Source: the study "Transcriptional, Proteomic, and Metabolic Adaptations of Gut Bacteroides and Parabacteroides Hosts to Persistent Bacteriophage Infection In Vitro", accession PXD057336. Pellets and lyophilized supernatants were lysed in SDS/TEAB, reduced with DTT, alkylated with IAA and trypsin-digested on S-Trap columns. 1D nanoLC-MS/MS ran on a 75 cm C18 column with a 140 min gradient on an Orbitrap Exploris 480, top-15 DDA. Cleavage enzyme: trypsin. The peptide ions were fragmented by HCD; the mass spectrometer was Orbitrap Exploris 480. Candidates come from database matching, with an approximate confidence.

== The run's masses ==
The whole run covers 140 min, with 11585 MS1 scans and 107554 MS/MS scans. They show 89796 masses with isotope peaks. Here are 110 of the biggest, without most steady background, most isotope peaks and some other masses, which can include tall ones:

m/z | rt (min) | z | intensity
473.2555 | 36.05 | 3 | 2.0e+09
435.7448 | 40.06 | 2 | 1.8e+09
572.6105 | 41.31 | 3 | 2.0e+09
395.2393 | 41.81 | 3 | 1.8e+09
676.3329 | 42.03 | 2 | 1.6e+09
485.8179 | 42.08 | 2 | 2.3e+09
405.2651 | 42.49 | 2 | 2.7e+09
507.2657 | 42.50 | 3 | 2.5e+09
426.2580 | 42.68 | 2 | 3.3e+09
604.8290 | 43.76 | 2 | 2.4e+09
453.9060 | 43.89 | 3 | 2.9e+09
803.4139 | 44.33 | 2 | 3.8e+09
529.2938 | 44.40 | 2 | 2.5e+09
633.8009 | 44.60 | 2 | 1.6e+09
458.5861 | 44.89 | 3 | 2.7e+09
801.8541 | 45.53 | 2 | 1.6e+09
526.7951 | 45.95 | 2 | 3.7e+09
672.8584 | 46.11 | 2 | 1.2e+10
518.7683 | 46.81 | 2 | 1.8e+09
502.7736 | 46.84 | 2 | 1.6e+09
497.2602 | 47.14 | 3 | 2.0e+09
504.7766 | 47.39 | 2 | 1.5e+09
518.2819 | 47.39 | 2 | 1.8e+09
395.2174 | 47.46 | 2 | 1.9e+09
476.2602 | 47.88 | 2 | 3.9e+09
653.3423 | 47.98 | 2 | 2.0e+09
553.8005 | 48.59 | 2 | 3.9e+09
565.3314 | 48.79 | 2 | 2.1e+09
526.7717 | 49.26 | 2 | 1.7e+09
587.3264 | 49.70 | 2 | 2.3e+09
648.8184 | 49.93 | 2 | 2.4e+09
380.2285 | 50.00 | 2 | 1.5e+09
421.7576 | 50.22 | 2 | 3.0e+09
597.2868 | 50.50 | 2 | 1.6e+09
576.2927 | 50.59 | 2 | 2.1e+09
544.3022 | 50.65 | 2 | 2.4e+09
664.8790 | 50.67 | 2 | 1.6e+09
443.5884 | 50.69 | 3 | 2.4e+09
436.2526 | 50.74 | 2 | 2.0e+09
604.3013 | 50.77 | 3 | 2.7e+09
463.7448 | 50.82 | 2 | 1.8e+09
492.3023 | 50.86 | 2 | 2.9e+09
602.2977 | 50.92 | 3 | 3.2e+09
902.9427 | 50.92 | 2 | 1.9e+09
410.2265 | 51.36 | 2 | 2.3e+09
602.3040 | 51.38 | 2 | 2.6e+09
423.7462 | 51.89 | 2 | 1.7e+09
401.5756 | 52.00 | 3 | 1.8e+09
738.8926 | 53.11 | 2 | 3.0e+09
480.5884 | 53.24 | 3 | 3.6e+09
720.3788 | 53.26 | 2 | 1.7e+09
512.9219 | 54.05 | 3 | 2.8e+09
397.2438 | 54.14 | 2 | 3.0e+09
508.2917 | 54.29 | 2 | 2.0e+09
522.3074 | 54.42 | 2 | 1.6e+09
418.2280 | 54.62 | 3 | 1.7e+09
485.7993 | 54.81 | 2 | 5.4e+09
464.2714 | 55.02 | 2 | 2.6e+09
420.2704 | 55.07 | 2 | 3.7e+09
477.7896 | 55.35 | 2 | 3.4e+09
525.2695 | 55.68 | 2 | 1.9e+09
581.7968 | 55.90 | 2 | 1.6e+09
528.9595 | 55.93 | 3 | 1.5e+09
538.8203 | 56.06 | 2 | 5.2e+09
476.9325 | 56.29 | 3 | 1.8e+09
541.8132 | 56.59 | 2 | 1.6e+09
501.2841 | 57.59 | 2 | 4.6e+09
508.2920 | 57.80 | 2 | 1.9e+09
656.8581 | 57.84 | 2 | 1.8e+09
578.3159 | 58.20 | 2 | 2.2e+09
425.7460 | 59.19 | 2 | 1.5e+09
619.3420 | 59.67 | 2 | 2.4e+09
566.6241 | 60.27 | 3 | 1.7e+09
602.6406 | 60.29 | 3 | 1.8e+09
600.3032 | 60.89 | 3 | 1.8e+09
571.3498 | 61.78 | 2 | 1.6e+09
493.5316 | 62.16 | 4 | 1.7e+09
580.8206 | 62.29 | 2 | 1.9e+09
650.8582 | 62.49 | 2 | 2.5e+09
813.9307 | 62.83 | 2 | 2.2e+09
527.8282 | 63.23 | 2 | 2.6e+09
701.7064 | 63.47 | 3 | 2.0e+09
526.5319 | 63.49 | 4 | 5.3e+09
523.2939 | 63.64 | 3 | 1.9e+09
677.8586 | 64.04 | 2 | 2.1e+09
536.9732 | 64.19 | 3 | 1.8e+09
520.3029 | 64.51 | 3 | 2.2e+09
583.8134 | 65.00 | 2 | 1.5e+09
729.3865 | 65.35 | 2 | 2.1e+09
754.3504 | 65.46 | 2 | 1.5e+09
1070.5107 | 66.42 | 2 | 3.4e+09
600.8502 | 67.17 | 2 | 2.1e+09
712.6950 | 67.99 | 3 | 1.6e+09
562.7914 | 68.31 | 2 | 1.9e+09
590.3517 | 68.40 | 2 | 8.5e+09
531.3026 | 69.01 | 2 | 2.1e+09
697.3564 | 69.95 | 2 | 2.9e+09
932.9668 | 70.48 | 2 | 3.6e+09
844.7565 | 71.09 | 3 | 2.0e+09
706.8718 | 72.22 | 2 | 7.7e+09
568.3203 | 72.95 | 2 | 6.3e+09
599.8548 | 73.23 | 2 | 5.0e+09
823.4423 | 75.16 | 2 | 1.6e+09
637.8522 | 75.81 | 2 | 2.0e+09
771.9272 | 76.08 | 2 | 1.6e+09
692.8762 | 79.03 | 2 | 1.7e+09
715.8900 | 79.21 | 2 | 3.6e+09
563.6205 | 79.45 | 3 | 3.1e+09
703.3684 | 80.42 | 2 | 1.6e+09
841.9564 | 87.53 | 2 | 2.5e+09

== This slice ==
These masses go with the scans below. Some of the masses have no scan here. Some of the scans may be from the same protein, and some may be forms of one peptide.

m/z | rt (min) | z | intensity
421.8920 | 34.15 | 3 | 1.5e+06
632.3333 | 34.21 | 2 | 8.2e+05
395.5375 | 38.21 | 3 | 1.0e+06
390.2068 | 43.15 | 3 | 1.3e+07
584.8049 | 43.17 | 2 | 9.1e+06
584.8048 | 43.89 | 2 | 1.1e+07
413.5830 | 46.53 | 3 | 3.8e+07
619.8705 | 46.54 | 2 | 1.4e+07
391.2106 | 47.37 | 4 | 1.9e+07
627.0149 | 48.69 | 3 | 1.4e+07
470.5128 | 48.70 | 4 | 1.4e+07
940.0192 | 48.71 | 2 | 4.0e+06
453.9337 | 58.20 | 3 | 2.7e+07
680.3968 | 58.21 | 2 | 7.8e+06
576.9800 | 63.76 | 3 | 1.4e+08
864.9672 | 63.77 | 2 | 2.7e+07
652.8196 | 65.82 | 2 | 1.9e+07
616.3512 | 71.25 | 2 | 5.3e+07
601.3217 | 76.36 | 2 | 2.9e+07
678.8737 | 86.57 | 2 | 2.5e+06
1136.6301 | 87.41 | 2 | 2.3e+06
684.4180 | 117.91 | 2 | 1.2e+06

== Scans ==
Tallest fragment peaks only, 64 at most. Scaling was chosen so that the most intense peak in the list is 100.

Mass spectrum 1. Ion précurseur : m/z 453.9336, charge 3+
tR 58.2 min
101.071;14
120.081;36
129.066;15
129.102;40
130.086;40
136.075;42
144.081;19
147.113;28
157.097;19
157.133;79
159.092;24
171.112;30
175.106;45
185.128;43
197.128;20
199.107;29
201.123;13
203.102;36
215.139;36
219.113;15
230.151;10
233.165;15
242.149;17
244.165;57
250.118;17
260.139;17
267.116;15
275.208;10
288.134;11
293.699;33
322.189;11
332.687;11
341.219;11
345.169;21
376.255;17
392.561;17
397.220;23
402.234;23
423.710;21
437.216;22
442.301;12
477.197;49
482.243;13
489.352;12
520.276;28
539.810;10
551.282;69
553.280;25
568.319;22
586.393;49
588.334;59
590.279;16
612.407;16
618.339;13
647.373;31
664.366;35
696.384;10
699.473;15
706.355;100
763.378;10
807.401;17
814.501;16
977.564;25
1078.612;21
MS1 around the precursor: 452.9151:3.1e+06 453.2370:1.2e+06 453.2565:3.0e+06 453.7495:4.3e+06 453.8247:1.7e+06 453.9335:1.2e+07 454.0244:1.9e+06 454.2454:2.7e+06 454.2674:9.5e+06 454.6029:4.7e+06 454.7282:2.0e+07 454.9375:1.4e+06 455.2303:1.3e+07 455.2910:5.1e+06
Ions assigned: {"y1": 147.11, "y2": 275.21, "y3": 376.26, "y5": 586.39, "y5^2": 293.70, "y6": 699.47, "y7": 814.50, "y8": 977.56, "y9": 1078.61, "y9^2": 539.81, "y10^2": 588.33, "y10^3": 392.56, "b2": 185.13, "y1-H2O": 129.10, "y1-NH3": 130.09, "a2": 157.13, "internal PTYD": 477.20, "internal PTYDL": 590.28, "imm Y": 136.08}
Sequences that fit:
- LAPTYDLPLTKK - 99%
Source protein: Signal peptidase I (lepB, A0A3E4KRK3, Bacteroides intestinalis)

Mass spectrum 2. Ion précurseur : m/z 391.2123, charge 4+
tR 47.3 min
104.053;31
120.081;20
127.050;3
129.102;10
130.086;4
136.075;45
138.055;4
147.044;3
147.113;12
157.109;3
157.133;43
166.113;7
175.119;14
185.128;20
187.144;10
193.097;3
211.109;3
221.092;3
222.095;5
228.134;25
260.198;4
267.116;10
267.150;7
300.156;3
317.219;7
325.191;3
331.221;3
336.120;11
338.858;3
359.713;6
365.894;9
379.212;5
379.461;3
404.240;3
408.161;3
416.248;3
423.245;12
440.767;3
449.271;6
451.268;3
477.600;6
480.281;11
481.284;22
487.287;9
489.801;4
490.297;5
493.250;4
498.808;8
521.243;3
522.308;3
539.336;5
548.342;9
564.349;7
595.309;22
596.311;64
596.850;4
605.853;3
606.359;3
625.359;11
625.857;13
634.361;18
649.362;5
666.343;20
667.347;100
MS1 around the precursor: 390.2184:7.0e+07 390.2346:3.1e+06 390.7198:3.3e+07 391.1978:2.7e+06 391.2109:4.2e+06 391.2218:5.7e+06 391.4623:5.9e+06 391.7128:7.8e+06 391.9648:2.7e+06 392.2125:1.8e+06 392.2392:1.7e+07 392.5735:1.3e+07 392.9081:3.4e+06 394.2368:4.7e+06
Ions assigned: {"y1": 175.12, "y2": 331.22, "y2^2": 166.11, "y7^2": 449.27, "y8^2": 498.81, "y9^2": 548.34, "y9^3": 365.89, "y10^2": 605.85, "y10^3": 404.24, "y11^2": 634.36, "y11^3": 423.25, "y12^3": 477.60, "y1-H2O": 157.11, "y7-NH3^2": 440.77, "y8-H2O^2": 489.80, "y8-NH3^2": 490.30, "y9-H2O^2": 539.34, "y10-H2O^2": 596.85, "y11-H2O^2": 625.36, "y11-NH3^2": 625.86, "a2": 267.12, "internal YGD": 336.12, "imm M": 104.05, "imm Y": 136.08, "y10^2 isotope": 606.36}
Sequences that fit:
- MYGDVVVRPVDRR - 99%
Source protein: Signal peptidase I (lepB, A0A3E4KRK3, Bacteroides intestinalis)
Probably co-isolated: LADYGLK/2 at m/z 390.22, with y1 147.11, b2 185.13, y2 260.20, b3 300.16, y3 317.22, y4 480.28, y5 595.31, y6 666.34

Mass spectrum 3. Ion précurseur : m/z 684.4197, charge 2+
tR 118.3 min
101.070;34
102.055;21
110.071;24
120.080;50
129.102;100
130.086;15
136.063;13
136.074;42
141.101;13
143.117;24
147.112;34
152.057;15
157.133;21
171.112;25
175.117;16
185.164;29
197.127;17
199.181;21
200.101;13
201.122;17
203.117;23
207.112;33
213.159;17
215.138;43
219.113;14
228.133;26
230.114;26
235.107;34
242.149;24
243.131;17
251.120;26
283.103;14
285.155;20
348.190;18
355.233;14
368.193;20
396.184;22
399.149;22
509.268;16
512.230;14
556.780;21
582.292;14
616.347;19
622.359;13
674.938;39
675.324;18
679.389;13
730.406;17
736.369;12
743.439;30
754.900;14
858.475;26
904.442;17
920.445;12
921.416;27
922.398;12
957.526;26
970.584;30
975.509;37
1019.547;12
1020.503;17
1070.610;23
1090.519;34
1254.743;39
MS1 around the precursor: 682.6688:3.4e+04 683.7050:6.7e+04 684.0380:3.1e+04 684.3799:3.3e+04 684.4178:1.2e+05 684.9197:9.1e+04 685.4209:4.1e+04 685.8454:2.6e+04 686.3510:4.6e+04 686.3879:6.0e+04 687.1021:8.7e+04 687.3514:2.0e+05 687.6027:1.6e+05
Ions assigned: no ion series assigned
Sequences that fit: no reliable match

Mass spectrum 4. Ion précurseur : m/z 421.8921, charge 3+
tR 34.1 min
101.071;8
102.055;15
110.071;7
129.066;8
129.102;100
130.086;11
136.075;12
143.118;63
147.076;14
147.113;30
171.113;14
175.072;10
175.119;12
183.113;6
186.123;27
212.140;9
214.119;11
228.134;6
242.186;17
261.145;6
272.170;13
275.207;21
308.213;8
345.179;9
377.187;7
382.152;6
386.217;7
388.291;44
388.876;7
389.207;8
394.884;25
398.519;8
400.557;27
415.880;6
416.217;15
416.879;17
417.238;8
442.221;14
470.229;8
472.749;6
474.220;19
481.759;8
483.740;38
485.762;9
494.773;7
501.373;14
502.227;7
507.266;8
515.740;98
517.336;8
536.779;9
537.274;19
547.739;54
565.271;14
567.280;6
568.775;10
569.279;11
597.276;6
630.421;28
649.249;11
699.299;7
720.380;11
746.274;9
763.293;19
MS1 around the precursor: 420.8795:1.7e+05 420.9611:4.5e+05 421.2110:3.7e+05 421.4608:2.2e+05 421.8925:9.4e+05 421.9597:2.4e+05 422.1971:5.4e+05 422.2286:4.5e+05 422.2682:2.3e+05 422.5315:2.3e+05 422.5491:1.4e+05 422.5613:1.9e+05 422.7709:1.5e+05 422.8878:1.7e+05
Ions assigned: {"y1": 147.11, "y2": 275.21, "y3": 388.29, "y4": 501.37, "y5^2": 308.21, "y8^2": 494.77, "b5": 649.25, "b6": 763.29, "b6^2": 382.15, "y1-H2O": 129.10, "y1-NH3": 130.09, "y8-H2O^2": 485.76, "b2-CH4SO": 212.14, "a3": 377.19, "precursor-CH4SO^3": 400.56, "precursor-NH3^3": 416.22, "imm E": 102.06}
Sequences that fit:
- M(ox)KEEDNILKK - 99%
Source protein: Uncharacterized protein (BILFYP9_03590, A0A6N2WLY3, Bacteroides intestinalis)

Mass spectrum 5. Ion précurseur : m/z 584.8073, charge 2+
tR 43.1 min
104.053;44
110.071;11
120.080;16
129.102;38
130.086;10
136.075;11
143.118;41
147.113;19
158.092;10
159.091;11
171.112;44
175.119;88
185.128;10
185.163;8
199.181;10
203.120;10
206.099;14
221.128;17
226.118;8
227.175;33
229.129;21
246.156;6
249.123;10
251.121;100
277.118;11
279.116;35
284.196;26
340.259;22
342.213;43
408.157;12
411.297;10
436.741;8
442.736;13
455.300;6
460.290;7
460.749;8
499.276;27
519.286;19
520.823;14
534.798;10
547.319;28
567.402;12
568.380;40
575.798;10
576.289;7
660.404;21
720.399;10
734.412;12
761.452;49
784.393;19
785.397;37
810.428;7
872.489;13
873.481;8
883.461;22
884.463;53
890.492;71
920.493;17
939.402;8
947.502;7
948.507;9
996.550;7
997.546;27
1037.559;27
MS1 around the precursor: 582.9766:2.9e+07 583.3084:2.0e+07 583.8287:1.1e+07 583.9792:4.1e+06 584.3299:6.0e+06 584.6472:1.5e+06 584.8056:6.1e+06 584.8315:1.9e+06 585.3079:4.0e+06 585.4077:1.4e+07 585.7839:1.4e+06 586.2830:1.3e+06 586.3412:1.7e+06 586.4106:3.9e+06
Ions assigned: {"y1": 147.11, "y4": 460.29, "y5": 547.32, "y6": 660.40, "y7": 761.45, "y8": 890.49, "y9": 1037.56, "y9^2": 519.29, "b2": 279.12, "b3": 408.16, "y1-H2O": 129.10, "y1-NH3": 130.09, "y8-H2O": 872.49, "y8-H2O^2": 436.74, "a2": 251.12, "precursor-H2O^2": 575.80, "precursor-NH3^2": 576.29, "imm M": 104.05, "imm F": 120.08}
Sequences that fit:
- MFETLSANKK - 99%
Source protein: Signal peptidase I (lepB, A0A3E4KRK3, Bacteroides intestinalis)
Probably co-isolated: VALVGSHLENK/2 at m/z 583.83, with b2 171.11, b3 284.20, y7 784.39, y8 883.46, y9 996.55

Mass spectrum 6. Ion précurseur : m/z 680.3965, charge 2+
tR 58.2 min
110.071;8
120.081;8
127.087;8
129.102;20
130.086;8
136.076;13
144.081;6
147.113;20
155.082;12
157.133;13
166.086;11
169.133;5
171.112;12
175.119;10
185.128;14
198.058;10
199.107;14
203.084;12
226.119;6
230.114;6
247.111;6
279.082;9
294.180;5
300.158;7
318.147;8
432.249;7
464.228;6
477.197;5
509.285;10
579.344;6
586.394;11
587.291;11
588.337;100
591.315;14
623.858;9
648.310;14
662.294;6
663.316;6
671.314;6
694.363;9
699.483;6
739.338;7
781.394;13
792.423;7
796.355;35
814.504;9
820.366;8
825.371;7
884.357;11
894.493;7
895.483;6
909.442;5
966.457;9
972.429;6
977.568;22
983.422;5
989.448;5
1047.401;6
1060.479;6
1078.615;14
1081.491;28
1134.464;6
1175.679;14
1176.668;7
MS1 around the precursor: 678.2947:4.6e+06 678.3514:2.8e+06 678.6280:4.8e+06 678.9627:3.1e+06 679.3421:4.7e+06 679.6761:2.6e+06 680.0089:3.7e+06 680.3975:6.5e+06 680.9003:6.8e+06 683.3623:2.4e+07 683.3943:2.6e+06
The same neutral mass as scan 1, in a different charge state and at about the same time. The peaks in common include scan 1's b2, y1, y5, y6, y7, y8, y9 and y10^2.
Ions assigned: {"y1": 147.11, "y5": 586.39, "y6": 699.48, "y7": 814.50, "y8": 977.57, "y9": 1078.62, "y10": 1175.68, "y10^2": 588.34, "y11^2": 623.86, "b2": 185.13, "y1-H2O": 129.10, "y1-NH3": 130.09, "a2": 157.13, "internal PTYD": 477.20, "imm Y": 136.08}
Sequences that fit:
- LAPTYDLPLTKK - 99%
Source protein: Signal peptidase I (lepB, A0A3E4KRK3, Bacteroides intestinalis)
Probably co-isolated: VM(ox)AVEPTDSPVLSGGAPGAHK/3 at m/z 679.34, with b2 247.11, b3 318.15, y5 509.29, y8 694.36, y9 781.39

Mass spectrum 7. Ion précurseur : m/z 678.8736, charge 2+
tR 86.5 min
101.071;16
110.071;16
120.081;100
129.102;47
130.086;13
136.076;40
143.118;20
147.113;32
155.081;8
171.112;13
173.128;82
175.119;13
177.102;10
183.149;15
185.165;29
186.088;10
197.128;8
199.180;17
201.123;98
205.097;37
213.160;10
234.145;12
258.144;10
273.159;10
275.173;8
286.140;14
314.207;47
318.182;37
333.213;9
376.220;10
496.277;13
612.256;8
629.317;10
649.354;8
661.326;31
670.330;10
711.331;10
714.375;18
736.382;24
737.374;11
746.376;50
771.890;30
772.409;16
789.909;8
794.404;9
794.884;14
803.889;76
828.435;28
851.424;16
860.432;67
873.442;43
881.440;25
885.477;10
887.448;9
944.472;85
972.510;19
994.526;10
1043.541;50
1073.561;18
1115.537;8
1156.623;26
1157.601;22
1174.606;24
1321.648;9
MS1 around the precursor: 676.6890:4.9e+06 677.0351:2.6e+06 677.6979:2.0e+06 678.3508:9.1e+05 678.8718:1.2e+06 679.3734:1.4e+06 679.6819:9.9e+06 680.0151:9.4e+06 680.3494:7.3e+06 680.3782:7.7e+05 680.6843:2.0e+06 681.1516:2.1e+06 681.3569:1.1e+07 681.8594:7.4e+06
Ions assigned: {"y1": 147.11, "y2": 234.15, "y3": 333.21, "y4": 496.28, "y7": 887.45, "y8": 944.47, "y9": 1043.54, "y10": 1156.62, "b2": 201.12, "b3": 314.21, "y1-H2O": 129.10, "y1-NH3": 130.09, "a2": 173.13, "imm Y": 136.08}
Sequences that fit:
- SLLVGDYLYVSK - 99%
Source protein: Signal peptidase I (lepB, A0A3E4KRK3, Bacteroides intestinalis)
Probably co-isolated: FGILDGLM(ox)TTVHSTTATQK/3 at m/z 679.68, with b2 205.10, y2 275.17, b3 318.18, y3 376.22, y6 649.35, y7 736.38, y8 873.44, y9 972.51, y10 1073.56, y11 1174.61, y12 1321.65

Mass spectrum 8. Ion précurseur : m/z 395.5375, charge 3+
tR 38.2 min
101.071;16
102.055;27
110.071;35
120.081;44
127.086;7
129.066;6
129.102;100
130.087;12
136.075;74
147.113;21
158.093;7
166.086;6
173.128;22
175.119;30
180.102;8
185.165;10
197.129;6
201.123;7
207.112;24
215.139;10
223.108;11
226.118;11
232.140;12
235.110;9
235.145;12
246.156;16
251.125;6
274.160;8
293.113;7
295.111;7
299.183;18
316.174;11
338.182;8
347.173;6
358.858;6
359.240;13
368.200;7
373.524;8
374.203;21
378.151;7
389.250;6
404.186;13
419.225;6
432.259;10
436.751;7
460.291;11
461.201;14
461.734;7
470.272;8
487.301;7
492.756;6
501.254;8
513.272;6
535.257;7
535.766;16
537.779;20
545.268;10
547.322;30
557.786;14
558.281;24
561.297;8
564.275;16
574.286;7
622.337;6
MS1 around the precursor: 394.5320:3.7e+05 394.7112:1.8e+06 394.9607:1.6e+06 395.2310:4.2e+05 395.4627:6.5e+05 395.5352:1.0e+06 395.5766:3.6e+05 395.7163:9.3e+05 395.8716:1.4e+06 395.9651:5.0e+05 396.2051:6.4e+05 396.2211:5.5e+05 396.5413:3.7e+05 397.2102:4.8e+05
Ions assigned: {"y1": 147.11, "y3": 389.25, "y4": 460.29, "y5": 547.32, "y5^2": 274.16, "b2": 295.11, "y1-H2O": 129.10, "y1-NH3": 130.09, "y8-H2O^2": 436.75, "imm E": 102.06, "imm Y": 136.08}
Sequences that fit:
- MYETLSANKK - 45%
- M(ox)FETLSANKK - 30%

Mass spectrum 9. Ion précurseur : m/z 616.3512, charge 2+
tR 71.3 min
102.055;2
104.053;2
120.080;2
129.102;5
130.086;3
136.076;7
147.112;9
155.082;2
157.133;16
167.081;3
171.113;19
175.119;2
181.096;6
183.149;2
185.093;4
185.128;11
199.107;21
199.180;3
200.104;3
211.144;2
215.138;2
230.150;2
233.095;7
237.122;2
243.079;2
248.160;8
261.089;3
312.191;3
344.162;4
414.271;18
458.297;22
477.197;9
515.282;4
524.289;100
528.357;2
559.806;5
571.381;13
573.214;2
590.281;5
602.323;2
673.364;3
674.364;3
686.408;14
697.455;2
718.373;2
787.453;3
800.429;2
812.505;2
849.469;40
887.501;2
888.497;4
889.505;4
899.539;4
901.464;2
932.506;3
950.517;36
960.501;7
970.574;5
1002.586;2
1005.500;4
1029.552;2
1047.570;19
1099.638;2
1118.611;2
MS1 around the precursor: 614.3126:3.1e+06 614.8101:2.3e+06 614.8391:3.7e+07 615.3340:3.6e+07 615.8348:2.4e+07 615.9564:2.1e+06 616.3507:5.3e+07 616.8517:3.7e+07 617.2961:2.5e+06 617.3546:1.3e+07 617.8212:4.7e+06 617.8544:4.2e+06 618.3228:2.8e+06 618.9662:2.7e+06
Relative to scan 6, this peptide measures about 128.09 Da lighter. Recurring here: that scan's b2 and y1. Shifted by that mass: scan 6's y5 to 458.30 (y4 here), y6 to 571.38 (y5 here), y7 to 686.41 (y6 here), y8 to 849.47 (y7 here), y9 to 950.52 (y8 here).
Ions assigned: {"y1": 147.11, "y2": 248.16, "y4": 458.30, "y5": 571.38, "y6": 686.41, "y7": 849.47, "y8": 950.52, "y9": 1047.57, "y9^2": 524.29, "y10": 1118.61, "y10^2": 559.81, "b2": 185.13, "y1-H2O": 129.10, "y1-NH3": 130.09, "y2-H2O": 230.15, "y8-H2O": 932.51, "y9-H2O": 1029.55, "y9-H2O^2": 515.28, "a2": 157.13, "internal PT-CO": 171.11, "internal PT-H2O": 181.10, "internal LP-CO": 183.15, "internal PT": 199.11, "internal LP": 211.14, "internal LT": 215.14, "internal PLT": 312.19, "internal PTYD": 477.20, "internal PTYDL": 590.28, "imm Y": 136.08}
Sequences that fit:
- LAPTYDLPLTK - 99%
Source protein: Signal peptidase I (lepB, A0A3E4KRK3, Bacteroides intestinalis)

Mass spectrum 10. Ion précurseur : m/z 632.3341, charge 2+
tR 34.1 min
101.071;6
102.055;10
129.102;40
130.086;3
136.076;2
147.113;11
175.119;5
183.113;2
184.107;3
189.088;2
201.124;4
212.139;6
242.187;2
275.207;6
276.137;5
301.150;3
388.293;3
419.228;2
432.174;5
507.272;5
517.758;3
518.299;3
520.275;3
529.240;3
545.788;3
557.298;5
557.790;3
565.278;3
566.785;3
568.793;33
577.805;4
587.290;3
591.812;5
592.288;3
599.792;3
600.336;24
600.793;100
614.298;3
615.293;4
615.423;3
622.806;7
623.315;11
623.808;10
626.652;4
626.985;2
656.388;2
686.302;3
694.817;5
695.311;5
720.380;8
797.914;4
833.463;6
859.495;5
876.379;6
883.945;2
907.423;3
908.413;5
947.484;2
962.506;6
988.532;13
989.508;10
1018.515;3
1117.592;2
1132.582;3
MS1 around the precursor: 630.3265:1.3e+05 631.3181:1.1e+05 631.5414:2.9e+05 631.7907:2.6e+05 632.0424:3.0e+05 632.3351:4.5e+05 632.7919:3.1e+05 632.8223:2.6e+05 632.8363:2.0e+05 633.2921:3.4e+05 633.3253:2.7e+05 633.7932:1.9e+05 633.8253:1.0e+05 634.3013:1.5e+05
Same neutral mass as scan 4, at another charge and at about the same time. Recurring here: scan 4's y1, y2 and y3.
Ions assigned: {"y1": 147.11, "y2": 275.21, "y3": 388.29, "y5": 615.42, "y7": 859.50, "y8": 988.53, "b2": 276.14, "b7": 876.38, "y1-H2O": 129.10, "y1-NH3": 130.09, "b2-CH4SO": 212.14, "precursor-CH4SO^2": 600.34, "imm E": 102.06}
Sequences that fit:
- M(ox)KEEDNILKK - 90%
Source protein: Uncharacterized protein (BILFYP9_03590, A0A6N2WLY3, Bacteroides intestinalis)
Probably co-isolated: SSQEINVGM(ox)KR/2 at m/z 632.82, with y1 175.12, b4 432.17, y4 507.27, y6 720.38, y7 833.46, y8 962.51

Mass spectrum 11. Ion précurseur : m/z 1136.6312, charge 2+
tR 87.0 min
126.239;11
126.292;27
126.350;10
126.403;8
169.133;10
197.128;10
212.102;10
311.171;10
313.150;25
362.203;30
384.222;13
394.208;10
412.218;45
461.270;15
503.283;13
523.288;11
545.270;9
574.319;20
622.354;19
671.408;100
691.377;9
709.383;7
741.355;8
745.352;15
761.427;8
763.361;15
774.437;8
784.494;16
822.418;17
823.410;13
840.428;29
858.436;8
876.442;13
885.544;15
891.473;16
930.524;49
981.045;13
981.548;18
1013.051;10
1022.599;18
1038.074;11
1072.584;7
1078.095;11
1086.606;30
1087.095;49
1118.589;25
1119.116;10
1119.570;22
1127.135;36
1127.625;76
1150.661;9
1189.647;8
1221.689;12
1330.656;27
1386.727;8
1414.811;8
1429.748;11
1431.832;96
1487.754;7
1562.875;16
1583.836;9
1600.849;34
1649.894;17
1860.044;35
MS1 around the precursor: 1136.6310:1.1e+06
Ions assigned: {"y3": 362.20, "y4": 461.27, "y6": 671.41, "y7": 784.49, "y8": 885.54, "y9": 1022.60, "y10": 1150.66, "y11": 1221.69, "y13": 1431.83, "y14": 1562.88, "y15": 1649.89, "y17": 1860.04, "y17^2": 930.52, "y18^2": 981.05, "y19^2": 1038.07, "y20^2": 1086.61, "b2": 197.13, "b3": 311.17, "b4": 412.22, "b6": 622.35, "b7": 709.38, "b8": 840.43, "b13": 1386.73, "b14": 1487.75, "b15": 1600.85, "y13-NH3": 1414.81, "y20-NH3^2": 1078.10, "b4-H2O": 394.21, "b7-H2O": 691.38, "b8-H2O": 822.42, "b8-NH3": 823.41, "b15-NH3": 1583.84, "a2": 169.13, "a4": 384.22, "precursor-H2O^2": 1127.14, "precursor-NH3^2": 1127.63, "internal PN": 212.10, "internal PNT": 313.15, "internal PNTPL": 523.29, "y18^2 isotope": 981.55}
Sequences that fit:
- VPNTPLSMPLAQHTLPLVNTK as its M+1 isotope - 99%
Source protein: Signal peptidase I (lepB, A0A3E4KRK3, Bacteroides intestinalis)

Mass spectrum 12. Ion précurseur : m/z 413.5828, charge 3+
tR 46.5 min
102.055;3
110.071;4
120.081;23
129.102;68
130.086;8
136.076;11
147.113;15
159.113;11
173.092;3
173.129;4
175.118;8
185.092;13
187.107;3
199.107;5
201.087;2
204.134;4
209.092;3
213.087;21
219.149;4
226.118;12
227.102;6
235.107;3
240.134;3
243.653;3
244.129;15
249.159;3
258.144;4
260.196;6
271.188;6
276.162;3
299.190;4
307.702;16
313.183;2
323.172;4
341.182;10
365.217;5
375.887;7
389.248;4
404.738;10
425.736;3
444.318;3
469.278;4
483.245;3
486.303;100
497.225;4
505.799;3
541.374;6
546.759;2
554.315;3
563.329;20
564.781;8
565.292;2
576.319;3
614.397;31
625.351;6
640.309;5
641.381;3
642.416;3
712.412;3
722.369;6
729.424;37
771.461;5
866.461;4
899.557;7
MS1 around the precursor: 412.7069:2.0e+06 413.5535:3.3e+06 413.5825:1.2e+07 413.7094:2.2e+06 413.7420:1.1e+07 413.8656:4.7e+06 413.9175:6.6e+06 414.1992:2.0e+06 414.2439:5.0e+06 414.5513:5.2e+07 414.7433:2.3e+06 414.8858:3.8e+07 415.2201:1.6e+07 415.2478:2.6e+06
Ions assigned: {"y1": 147.11, "y2": 260.20, "y4": 444.32, "y5": 541.37, "y5^2": 271.19, "y6": 642.42, "y7": 771.46, "y8": 899.56, "y10^2": 563.33, "y10^3": 375.89, "b8": 866.46, "y1-H2O": 129.10, "y1-NH3": 130.09, "y9-H2O^2": 505.80, "imm E": 102.06}
Sequences that fit:
- LPEKETPAIIK - 99%
Source protein: Uncharacterized protein (BILFYP9_03590, A0A6N2WLY3, Bacteroides intestinalis)

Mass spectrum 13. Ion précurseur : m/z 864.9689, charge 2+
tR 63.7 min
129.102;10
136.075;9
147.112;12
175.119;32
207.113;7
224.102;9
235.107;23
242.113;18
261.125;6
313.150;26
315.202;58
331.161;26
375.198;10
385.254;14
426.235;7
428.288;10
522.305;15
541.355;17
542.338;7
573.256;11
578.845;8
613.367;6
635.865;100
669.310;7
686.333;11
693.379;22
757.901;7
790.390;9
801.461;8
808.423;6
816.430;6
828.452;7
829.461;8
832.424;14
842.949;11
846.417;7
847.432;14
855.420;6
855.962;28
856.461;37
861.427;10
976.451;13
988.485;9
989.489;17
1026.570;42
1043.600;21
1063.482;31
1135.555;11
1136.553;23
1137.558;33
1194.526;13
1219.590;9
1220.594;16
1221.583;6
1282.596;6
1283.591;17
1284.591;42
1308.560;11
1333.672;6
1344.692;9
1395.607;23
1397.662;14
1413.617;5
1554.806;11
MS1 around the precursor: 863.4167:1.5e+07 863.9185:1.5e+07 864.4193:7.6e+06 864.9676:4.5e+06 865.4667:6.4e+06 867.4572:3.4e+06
Ions assigned: {"y1": 175.12, "y3": 385.25, "y4": 541.36, "y8": 1043.60, "y8^2": 522.31, "y9^2": 578.85, "y10^2": 635.87, "y11^2": 693.38, "y12^2": 757.90, "y13^2": 808.42, "b5": 573.26, "b6": 686.33, "b13": 1554.81, "y6-NH3": 816.43, "y8-NH3": 1026.57, "b6-NH3": 669.31, "precursor-H2O^2": 855.96, "precursor-NH3^2": 856.46, "imm Y": 136.08}
Sequences that fit:
- LTEDNLPIYERPIR - 99%
Source protein: Signal peptidase I (lepB, A0A3E4KRK3, Bacteroides intestinalis)
Probably co-isolated: GTTAIM(ox)FC(cam)NTANLPAK/2 at m/z 863.42, with y1 147.11, y3 315.20, b4 331.16, y4 428.29, y6 613.37, y8 828.45, y9 988.49, y10 1135.56, y11 1282.60

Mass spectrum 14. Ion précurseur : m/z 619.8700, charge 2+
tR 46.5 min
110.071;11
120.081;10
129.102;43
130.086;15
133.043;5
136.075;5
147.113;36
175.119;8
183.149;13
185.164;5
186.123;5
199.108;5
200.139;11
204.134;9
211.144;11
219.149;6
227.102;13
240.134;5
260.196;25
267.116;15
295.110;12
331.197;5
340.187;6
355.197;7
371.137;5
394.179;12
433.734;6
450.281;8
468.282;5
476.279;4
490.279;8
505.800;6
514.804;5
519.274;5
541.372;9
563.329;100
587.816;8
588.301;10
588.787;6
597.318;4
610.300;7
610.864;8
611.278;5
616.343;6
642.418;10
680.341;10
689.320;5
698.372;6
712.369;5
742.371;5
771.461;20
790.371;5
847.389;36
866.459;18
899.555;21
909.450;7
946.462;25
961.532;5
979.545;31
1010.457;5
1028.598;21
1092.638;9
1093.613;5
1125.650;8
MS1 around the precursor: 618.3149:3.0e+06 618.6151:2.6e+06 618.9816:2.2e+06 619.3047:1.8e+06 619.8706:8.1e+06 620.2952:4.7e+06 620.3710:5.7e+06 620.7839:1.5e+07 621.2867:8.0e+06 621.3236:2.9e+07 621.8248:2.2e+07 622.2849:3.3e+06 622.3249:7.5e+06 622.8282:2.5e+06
The same neutral mass as scan 12, at another charge and at about the same time. Recurring here: scan 12's b8, y1, y2, y5, y6, y7, y8 and y10^2.
Ions assigned: {"y1": 147.11, "y2": 260.20, "y5": 541.37, "y6": 642.42, "y7": 771.46, "y8": 899.56, "y8^2": 450.28, "y9": 1028.60, "y9^2": 514.80, "y10": 1125.65, "y10^2": 563.33, "b2": 211.14, "b3": 340.19, "b4": 468.28, "b5": 597.32, "b6": 698.37, "b8": 866.46, "b8^2": 433.73, "b9": 979.55, "b9^2": 490.28, "b10": 1092.64, "y1-H2O": 129.10, "y1-NH3": 130.09, "y9-H2O^2": 505.80, "b9-H2O": 961.53, "a2": 183.15, "precursor-H2O^2": 610.86, "internal TP": 199.11, "internal PE": 227.10, "internal PEK": 355.20}
Sequences that fit:
- LPEKETPAIIK - 99%
Source protein: Uncharacterized protein (BILFYP9_03590, A0A6N2WLY3, Bacteroides intestinalis)
Probably co-isolated: M(ox)FVGTAAQEDR/2 at m/z 620.78, with y1 175.12, b2 295.11, b3 394.18, y6 689.32, y7 790.37, y8 847.39, y9 946.46

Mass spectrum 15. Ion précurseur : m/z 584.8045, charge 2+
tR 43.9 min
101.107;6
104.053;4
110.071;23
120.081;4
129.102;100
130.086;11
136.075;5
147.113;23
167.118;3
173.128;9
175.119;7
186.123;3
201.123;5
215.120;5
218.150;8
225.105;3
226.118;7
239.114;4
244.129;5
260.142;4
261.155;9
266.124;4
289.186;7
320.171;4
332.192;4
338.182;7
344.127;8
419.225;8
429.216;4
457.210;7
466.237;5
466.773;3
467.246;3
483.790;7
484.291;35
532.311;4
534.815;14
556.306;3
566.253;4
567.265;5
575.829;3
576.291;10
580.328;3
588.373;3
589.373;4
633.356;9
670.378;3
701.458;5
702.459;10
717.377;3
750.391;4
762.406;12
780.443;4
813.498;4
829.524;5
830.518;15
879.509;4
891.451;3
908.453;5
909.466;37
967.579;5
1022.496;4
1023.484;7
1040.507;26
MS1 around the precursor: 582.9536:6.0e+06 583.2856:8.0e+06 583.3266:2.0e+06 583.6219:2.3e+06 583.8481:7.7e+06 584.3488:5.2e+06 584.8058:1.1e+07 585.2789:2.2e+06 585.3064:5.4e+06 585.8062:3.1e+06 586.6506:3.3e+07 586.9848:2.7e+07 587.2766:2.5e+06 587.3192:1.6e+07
Ions assigned: {"y1": 147.11, "y2": 261.16, "y3": 332.19, "y4": 419.23, "y5": 532.31, "y6": 633.36, "y8": 909.47, "y9": 1040.51, "b2": 260.14, "b6": 750.39, "b8": 908.45, "b9": 1022.50, "y1-H2O": 129.10, "y1-NH3": 130.09, "y2-NH3": 244.13, "y8-H2O": 891.45, "y9-NH3": 1023.48, "a1": 101.11, "precursor-NH3^2": 576.29, "imm M": 104.05, "imm F": 120.08}
Sequences that fit:
- KMFETLSANK - 99%
Source protein: Signal peptidase I (lepB, A0A3E4KRK3, Bacteroides intestinalis)
Probably co-isolated: VTHQISLVAAK/2 at m/z 583.85, with b2 201.12, y2 218.15, y3 289.19, b3 338.18, b4 466.24, y6 588.37, y7 701.46

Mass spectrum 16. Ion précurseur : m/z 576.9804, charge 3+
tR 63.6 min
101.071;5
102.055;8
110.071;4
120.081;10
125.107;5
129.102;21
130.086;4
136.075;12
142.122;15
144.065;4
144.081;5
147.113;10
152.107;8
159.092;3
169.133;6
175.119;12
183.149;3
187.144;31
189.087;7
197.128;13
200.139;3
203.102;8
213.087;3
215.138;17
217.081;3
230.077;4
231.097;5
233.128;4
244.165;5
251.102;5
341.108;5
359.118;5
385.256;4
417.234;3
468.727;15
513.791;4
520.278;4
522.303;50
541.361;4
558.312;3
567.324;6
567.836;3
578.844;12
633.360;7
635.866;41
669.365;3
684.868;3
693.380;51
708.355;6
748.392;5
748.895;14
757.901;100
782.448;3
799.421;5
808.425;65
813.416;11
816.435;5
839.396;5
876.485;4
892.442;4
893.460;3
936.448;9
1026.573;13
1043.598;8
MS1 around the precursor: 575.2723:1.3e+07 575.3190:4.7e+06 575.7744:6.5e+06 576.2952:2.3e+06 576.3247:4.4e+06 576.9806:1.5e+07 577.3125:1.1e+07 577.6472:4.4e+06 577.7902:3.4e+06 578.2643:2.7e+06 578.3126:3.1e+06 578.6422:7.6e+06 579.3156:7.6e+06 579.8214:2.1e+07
Same neutral mass as scan 13, at another charge and at about the same time. The peaks in common include that scan's y4, y8, y8^2, y9^2, y10^2, y11^2, y12^2 and y13^2.
Ions assigned: {"y1": 175.12, "y3": 385.26, "y4": 541.36, "y6^2": 417.23, "y8": 1043.60, "y8^2": 522.30, "y9^2": 578.84, "y10^2": 635.87, "y11^2": 693.38, "y12^2": 757.90, "y13^2": 808.43, "b2": 215.14, "y6-NH3": 816.44, "y8-NH3": 1026.57, "y8-NH3^2": 513.79, "y11-NH3^2": 684.87, "y12-H2O^2": 748.90, "y13-H2O^2": 799.42, "b2-H2O": 197.13, "a2": 187.14, "internal TE-CO": 203.10, "internal TE-H2O": 213.09, "internal DN": 230.08, "internal TE": 231.10, "internal EDN-H2O": 341.11, "internal EDN": 359.12, "imm E": 102.06, "imm Y": 136.08}
Sequences that fit:
- LTEDNLPIYERPIR - 99%
Source protein: Signal peptidase I (lepB, A0A3E4KRK3, Bacteroides intestinalis)

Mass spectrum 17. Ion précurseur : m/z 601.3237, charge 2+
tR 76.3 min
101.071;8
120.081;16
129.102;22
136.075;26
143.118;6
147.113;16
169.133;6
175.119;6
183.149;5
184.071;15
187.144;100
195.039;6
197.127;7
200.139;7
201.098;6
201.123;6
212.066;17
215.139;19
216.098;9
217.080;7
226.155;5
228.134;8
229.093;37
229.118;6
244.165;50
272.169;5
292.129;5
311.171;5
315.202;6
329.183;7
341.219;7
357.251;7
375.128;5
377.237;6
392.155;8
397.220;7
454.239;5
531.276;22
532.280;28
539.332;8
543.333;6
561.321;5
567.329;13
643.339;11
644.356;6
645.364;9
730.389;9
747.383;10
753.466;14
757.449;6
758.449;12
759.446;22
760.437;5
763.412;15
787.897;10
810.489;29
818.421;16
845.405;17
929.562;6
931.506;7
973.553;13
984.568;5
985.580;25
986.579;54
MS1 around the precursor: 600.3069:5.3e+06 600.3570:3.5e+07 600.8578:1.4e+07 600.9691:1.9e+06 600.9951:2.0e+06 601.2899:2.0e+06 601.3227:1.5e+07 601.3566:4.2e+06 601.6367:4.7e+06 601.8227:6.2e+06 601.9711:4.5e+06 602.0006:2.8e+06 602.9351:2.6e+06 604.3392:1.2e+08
Ions assigned: {"y1": 147.11, "y2": 244.17, "y3": 357.25, "y4": 543.33, "y6": 753.47, "y6^2": 377.24, "y7": 810.49, "y8": 973.55, "b2": 229.09, "b3": 392.16, "b7": 845.41, "y1-H2O": 129.10, "y2-H2O": 226.16, "b2-NH3": 212.07, "b3-NH3": 375.13, "a2": 201.10, "imm Y": 136.08}
Sequences that fit:
- NNYGPIWIPK - 99%
Source protein: Signal peptidase I (lepB, A0A3E4KRK3, Bacteroides intestinalis)
Probably co-isolated: IDSSDPEKIAGEIIC(cam)R/3 at m/z 601.64, with y1 175.12, b2 229.12, y4 561.32, y6 747.38, y7 818.42, y8 931.51

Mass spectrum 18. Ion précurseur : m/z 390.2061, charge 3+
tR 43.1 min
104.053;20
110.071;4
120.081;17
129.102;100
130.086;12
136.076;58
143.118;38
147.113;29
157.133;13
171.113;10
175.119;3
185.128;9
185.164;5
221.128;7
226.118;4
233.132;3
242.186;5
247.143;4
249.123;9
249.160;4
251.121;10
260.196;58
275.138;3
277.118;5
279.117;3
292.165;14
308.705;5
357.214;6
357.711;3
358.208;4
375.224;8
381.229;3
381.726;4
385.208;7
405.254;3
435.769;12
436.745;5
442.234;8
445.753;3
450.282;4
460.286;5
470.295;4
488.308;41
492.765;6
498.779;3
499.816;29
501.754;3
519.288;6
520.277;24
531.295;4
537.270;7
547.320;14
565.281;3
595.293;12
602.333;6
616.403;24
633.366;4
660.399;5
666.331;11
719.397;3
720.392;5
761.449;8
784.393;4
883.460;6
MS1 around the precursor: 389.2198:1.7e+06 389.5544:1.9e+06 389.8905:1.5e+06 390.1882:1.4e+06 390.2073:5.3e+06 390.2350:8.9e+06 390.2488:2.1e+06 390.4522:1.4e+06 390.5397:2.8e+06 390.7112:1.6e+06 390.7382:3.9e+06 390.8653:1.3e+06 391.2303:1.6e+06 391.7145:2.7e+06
The same neutral mass as scan 5, at another charge and at about the same time. The peaks in common include scan 5's b2, y1, y4, y5, y6, y7 and y9^2.
Ions assigned: {"y1": 147.11, "y4": 460.29, "y5": 547.32, "y6": 660.40, "y7": 761.45, "y7^2": 381.23, "y8^2": 445.75, "y9^2": 519.29, "b2": 279.12, "y1-H2O": 129.10, "y1-NH3": 130.09, "y8-H2O^2": 436.75, "a2": 251.12, "imm M": 104.05, "imm F": 120.08}
Sequences that fit:
- MFETLSANKK - 99%
Source protein: Signal peptidase I (lepB, A0A3E4KRK3, Bacteroides intestinalis)

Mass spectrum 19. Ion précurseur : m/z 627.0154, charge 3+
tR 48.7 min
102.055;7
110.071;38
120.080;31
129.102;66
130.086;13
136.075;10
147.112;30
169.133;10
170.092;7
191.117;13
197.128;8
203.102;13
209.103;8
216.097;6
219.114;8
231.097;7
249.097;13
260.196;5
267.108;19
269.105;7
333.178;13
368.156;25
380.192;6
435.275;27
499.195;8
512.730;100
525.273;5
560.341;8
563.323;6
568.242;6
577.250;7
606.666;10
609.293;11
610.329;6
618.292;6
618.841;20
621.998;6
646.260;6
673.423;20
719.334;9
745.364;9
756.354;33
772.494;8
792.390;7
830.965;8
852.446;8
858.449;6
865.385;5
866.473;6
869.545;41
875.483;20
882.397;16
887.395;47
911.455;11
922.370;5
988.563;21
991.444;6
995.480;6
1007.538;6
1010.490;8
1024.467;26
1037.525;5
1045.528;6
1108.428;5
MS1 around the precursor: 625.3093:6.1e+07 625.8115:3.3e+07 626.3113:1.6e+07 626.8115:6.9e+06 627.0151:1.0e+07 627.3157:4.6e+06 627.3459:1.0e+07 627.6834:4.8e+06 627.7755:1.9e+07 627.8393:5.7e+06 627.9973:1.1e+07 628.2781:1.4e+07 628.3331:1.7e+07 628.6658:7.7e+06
Ions assigned: {"y1": 147.11, "y5": 560.34, "y6": 673.42, "y7": 772.49, "y8": 869.55, "y8^2": 435.28, "y14^2": 830.97, "b2": 219.11, "b6": 719.33, "b7": 882.40, "b8": 1010.49, "y1-H2O": 129.10, "y1-NH3": 130.09, "b15-NH3^2": 858.45, "a2": 191.12, "imm E": 102.06, "imm F": 120.08, "imm Y": 136.08}
Sequences that fit:
- FANKEEYKPVIIQTAK - 99%
Source protein: Unsaturated chondroitin disaccharide hydrolase (BILFYP9_04050, A0A6N2X0P4, Bacteroides intestinalis)
Probably co-isolated: TEHMFFEGEK/2 at m/z 627.77, with b2 231.10, y3 333.18, b3 368.16, b4 499.20, b5 646.26, y6 756.35, y7 887.40, b7 922.37

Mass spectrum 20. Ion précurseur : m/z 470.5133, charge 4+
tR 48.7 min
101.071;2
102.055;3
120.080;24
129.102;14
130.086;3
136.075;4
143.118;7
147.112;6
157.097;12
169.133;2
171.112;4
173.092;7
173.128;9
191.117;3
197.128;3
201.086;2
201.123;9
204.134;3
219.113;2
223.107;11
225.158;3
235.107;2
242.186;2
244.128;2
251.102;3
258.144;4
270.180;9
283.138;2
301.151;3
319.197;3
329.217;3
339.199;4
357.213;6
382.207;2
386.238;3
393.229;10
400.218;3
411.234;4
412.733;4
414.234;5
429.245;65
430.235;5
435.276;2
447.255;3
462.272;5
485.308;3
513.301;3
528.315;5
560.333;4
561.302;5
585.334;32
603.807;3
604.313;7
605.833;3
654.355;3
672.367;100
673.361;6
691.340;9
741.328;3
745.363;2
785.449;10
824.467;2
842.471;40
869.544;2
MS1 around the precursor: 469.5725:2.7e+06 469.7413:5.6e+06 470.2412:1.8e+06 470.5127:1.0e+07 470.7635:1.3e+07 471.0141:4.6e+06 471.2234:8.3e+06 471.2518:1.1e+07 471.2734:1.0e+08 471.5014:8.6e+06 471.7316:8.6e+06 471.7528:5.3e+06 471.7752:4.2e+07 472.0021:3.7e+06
Same neutral mass as scan 19, at another charge and at about the same time. Recurring here: scan 19's b2, y1, y5, y8 and y8^2.
Ions assigned: {"y1": 147.11, "y3": 319.20, "y4": 447.26, "y5": 560.33, "y8": 869.54, "y8^2": 435.28, "b2": 219.11, "b10^2": 603.81, "y1-H2O": 129.10, "y1-NH3": 130.09, "y2-NH3": 201.12, "y4-H2O": 429.25, "a2": 191.12, "internal QTA-H2O": 283.14, "internal QTA": 301.15, "imm Q": 101.07, "imm E": 102.06, "imm F": 120.08, "imm Y": 136.08}
Sequences that fit:
- FANKEEYKPVIIQTAK - 90%
Source protein: Unsaturated chondroitin disaccharide hydrolase (BILFYP9_04050, A0A6N2X0P4, Bacteroides intestinalis)
Probably co-isolated: VGISGVPGAGK/2 at m/z 471.27, with b2 157.10, y2 204.13, b3 270.18, b4 357.21, b5 414.23, b6 513.30, y6 528.32, y7 585.33, y8 672.37, y9 785.45, y10 842.47

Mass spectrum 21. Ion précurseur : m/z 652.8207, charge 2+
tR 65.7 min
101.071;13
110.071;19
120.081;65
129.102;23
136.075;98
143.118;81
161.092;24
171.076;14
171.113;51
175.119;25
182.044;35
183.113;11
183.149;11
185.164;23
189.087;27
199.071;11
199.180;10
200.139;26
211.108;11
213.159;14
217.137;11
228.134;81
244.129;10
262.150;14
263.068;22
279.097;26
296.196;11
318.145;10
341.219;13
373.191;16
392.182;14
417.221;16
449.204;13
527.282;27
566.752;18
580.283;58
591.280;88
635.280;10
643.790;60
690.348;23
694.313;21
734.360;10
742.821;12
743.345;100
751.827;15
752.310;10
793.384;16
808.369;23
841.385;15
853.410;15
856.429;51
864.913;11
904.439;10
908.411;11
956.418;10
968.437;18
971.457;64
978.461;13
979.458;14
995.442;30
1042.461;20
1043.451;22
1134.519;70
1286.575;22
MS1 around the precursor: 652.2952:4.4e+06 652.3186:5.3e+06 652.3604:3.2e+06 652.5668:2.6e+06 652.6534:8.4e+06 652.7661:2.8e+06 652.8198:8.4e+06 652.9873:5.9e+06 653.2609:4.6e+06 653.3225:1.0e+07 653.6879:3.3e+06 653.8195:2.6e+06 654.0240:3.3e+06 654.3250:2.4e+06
Ions assigned: {"y1": 175.12, "y4": 417.22, "y5": 580.28, "y6": 743.35, "y7": 856.43, "y8": 971.46, "y9": 1134.52, "b2": 171.11, "b4": 449.20, "a2": 143.12, "internal YDL": 392.18, "imm Y": 136.08}
Sequences that fit:
- AVYDLYYNAGR - 90%
Source protein: Signal peptidase I (lepB, A0A3E4KRK3, Bacteroides intestinalis)
Probably co-isolated: TSFDYVPEM(ox)AK/2 at m/z 652.29, with b2 189.09, y5 591.28, y6 690.35, y7 853.41, y8 968.44

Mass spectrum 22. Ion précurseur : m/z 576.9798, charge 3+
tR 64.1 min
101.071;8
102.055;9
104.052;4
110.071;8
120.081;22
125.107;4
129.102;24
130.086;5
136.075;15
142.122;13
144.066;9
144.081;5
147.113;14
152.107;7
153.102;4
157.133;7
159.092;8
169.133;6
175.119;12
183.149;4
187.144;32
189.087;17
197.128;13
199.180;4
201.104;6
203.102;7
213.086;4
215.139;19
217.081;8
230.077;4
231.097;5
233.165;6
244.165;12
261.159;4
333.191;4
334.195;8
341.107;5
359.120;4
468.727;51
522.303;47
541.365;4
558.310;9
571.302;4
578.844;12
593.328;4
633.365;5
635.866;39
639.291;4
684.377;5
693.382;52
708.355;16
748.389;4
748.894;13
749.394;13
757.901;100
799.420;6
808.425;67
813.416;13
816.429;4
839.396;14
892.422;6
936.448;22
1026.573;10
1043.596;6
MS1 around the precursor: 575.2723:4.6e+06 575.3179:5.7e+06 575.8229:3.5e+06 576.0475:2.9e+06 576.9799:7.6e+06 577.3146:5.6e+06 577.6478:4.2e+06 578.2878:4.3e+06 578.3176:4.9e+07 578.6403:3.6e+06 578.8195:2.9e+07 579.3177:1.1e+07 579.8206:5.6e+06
Same precursor as scan 16 and at about the same time. Recurring here: scan 16's y1, y8, y8^2, y9^2, y10^2, y11^2, y12^2 and y13^2.
Ions assigned: {"y1": 175.12, "y8": 1043.60, "y8^2": 522.30, "y9^2": 578.84, "y10^2": 635.87, "y11^2": 693.38, "y12^2": 757.90, "y13^2": 808.43, "b2": 215.14, "y6-NH3": 816.43, "y8-NH3": 1026.57, "y11-H2O^2": 684.38, "y12-H2O^2": 748.89, "y12-NH3^2": 749.39, "y13-H2O^2": 799.42, "b2-H2O": 197.13, "a2": 187.14, "precursor-NH3^3": 571.30, "internal TE-CO": 203.10, "internal TE-H2O": 213.09, "internal DN": 230.08, "internal TE": 231.10, "internal EDN-H2O": 341.11, "internal EDN": 359.12, "imm E": 102.06, "imm Y": 136.08}
Sequences that fit:
- LTEDNLPIYERPIR - 99%
Source protein: Signal peptidase I (lepB, A0A3E4KRK3, Bacteroides intestinalis)
Probably co-isolated: DTPMDFTTPK/2 at m/z 576.76, with y1 147.11, b2 217.08, y2 244.17, y5 593.33, y6 708.36, y7 839.40, y8 936.45

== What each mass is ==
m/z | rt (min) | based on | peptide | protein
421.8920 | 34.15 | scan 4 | M(ox)KEEDNILKK | Uncharacterized protein (A0A6N2WLY3)
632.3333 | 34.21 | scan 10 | M(ox)KEEDNILKK | Uncharacterized protein (A0A6N2WLY3)
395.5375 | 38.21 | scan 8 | MYETLSANKK (only a guess) | -
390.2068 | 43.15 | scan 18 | MFETLSANKK | lepB
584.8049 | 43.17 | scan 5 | MFETLSANKK | lepB
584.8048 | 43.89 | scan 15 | KMFETLSANK | lepB
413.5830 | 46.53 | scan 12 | LPEKETPAIIK | Uncharacterized protein (A0A6N2WLY3)
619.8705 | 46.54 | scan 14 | LPEKETPAIIK | Uncharacterized protein (A0A6N2WLY3)
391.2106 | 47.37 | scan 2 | MYGDVVVRPVDRR | lepB
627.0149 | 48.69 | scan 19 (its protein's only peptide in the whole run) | FANKEEYKPVIIQTAK | Unsaturated chondroitin disaccharide hydrolase (A0A6N2X0P4) (rests on one peptide)
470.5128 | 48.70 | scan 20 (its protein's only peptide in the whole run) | FANKEEYKPVIIQTAK | Unsaturated chondroitin disaccharide hydrolase (A0A6N2X0P4) (rests on one peptide)
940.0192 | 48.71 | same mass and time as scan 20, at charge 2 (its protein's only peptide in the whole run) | FANKEEYKPVIIQTAK | Unsaturated chondroitin disaccharide hydrolase (A0A6N2X0P4) (rests on one peptide)
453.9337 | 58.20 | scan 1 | LAPTYDLPLTKK | lepB
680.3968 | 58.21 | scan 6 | LAPTYDLPLTKK | lepB
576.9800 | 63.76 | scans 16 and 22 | LTEDNLPIYERPIR | lepB
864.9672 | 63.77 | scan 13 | LTEDNLPIYERPIR | lepB
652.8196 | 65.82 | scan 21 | AVYDLYYNAGR | lepB
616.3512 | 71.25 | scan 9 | LAPTYDLPLTK | lepB
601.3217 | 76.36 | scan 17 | NNYGPIWIPK | lepB
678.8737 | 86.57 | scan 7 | SLLVGDYLYVSK | lepB
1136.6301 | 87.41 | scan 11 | VPNTPLSMPLAQHTLPLVNTK as its M+1 isotope | lepB
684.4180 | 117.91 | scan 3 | unknown | -

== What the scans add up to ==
- Scans 1, 2, 5, 6, 7, 9, 11, 13, 15, 16, 17, 18, 21 and 22: 10 peptides of Signal peptidase I (lepB, A0A3E4KRK3, Bacteroides intestinalis). These scans cover residues 98-109, 116-136, 208-218, 227-239, 325-346, 374-383 and 390-403 of its 490 residues.
- Scans 4, 10, 12 and 14: 2 peptides of Uncharacterized protein (BILFYP9_03590, A0A6N2WLY3, Bacteroides intestinalis). These scans cover residues 1-10 and 35-45 of its 124 residues.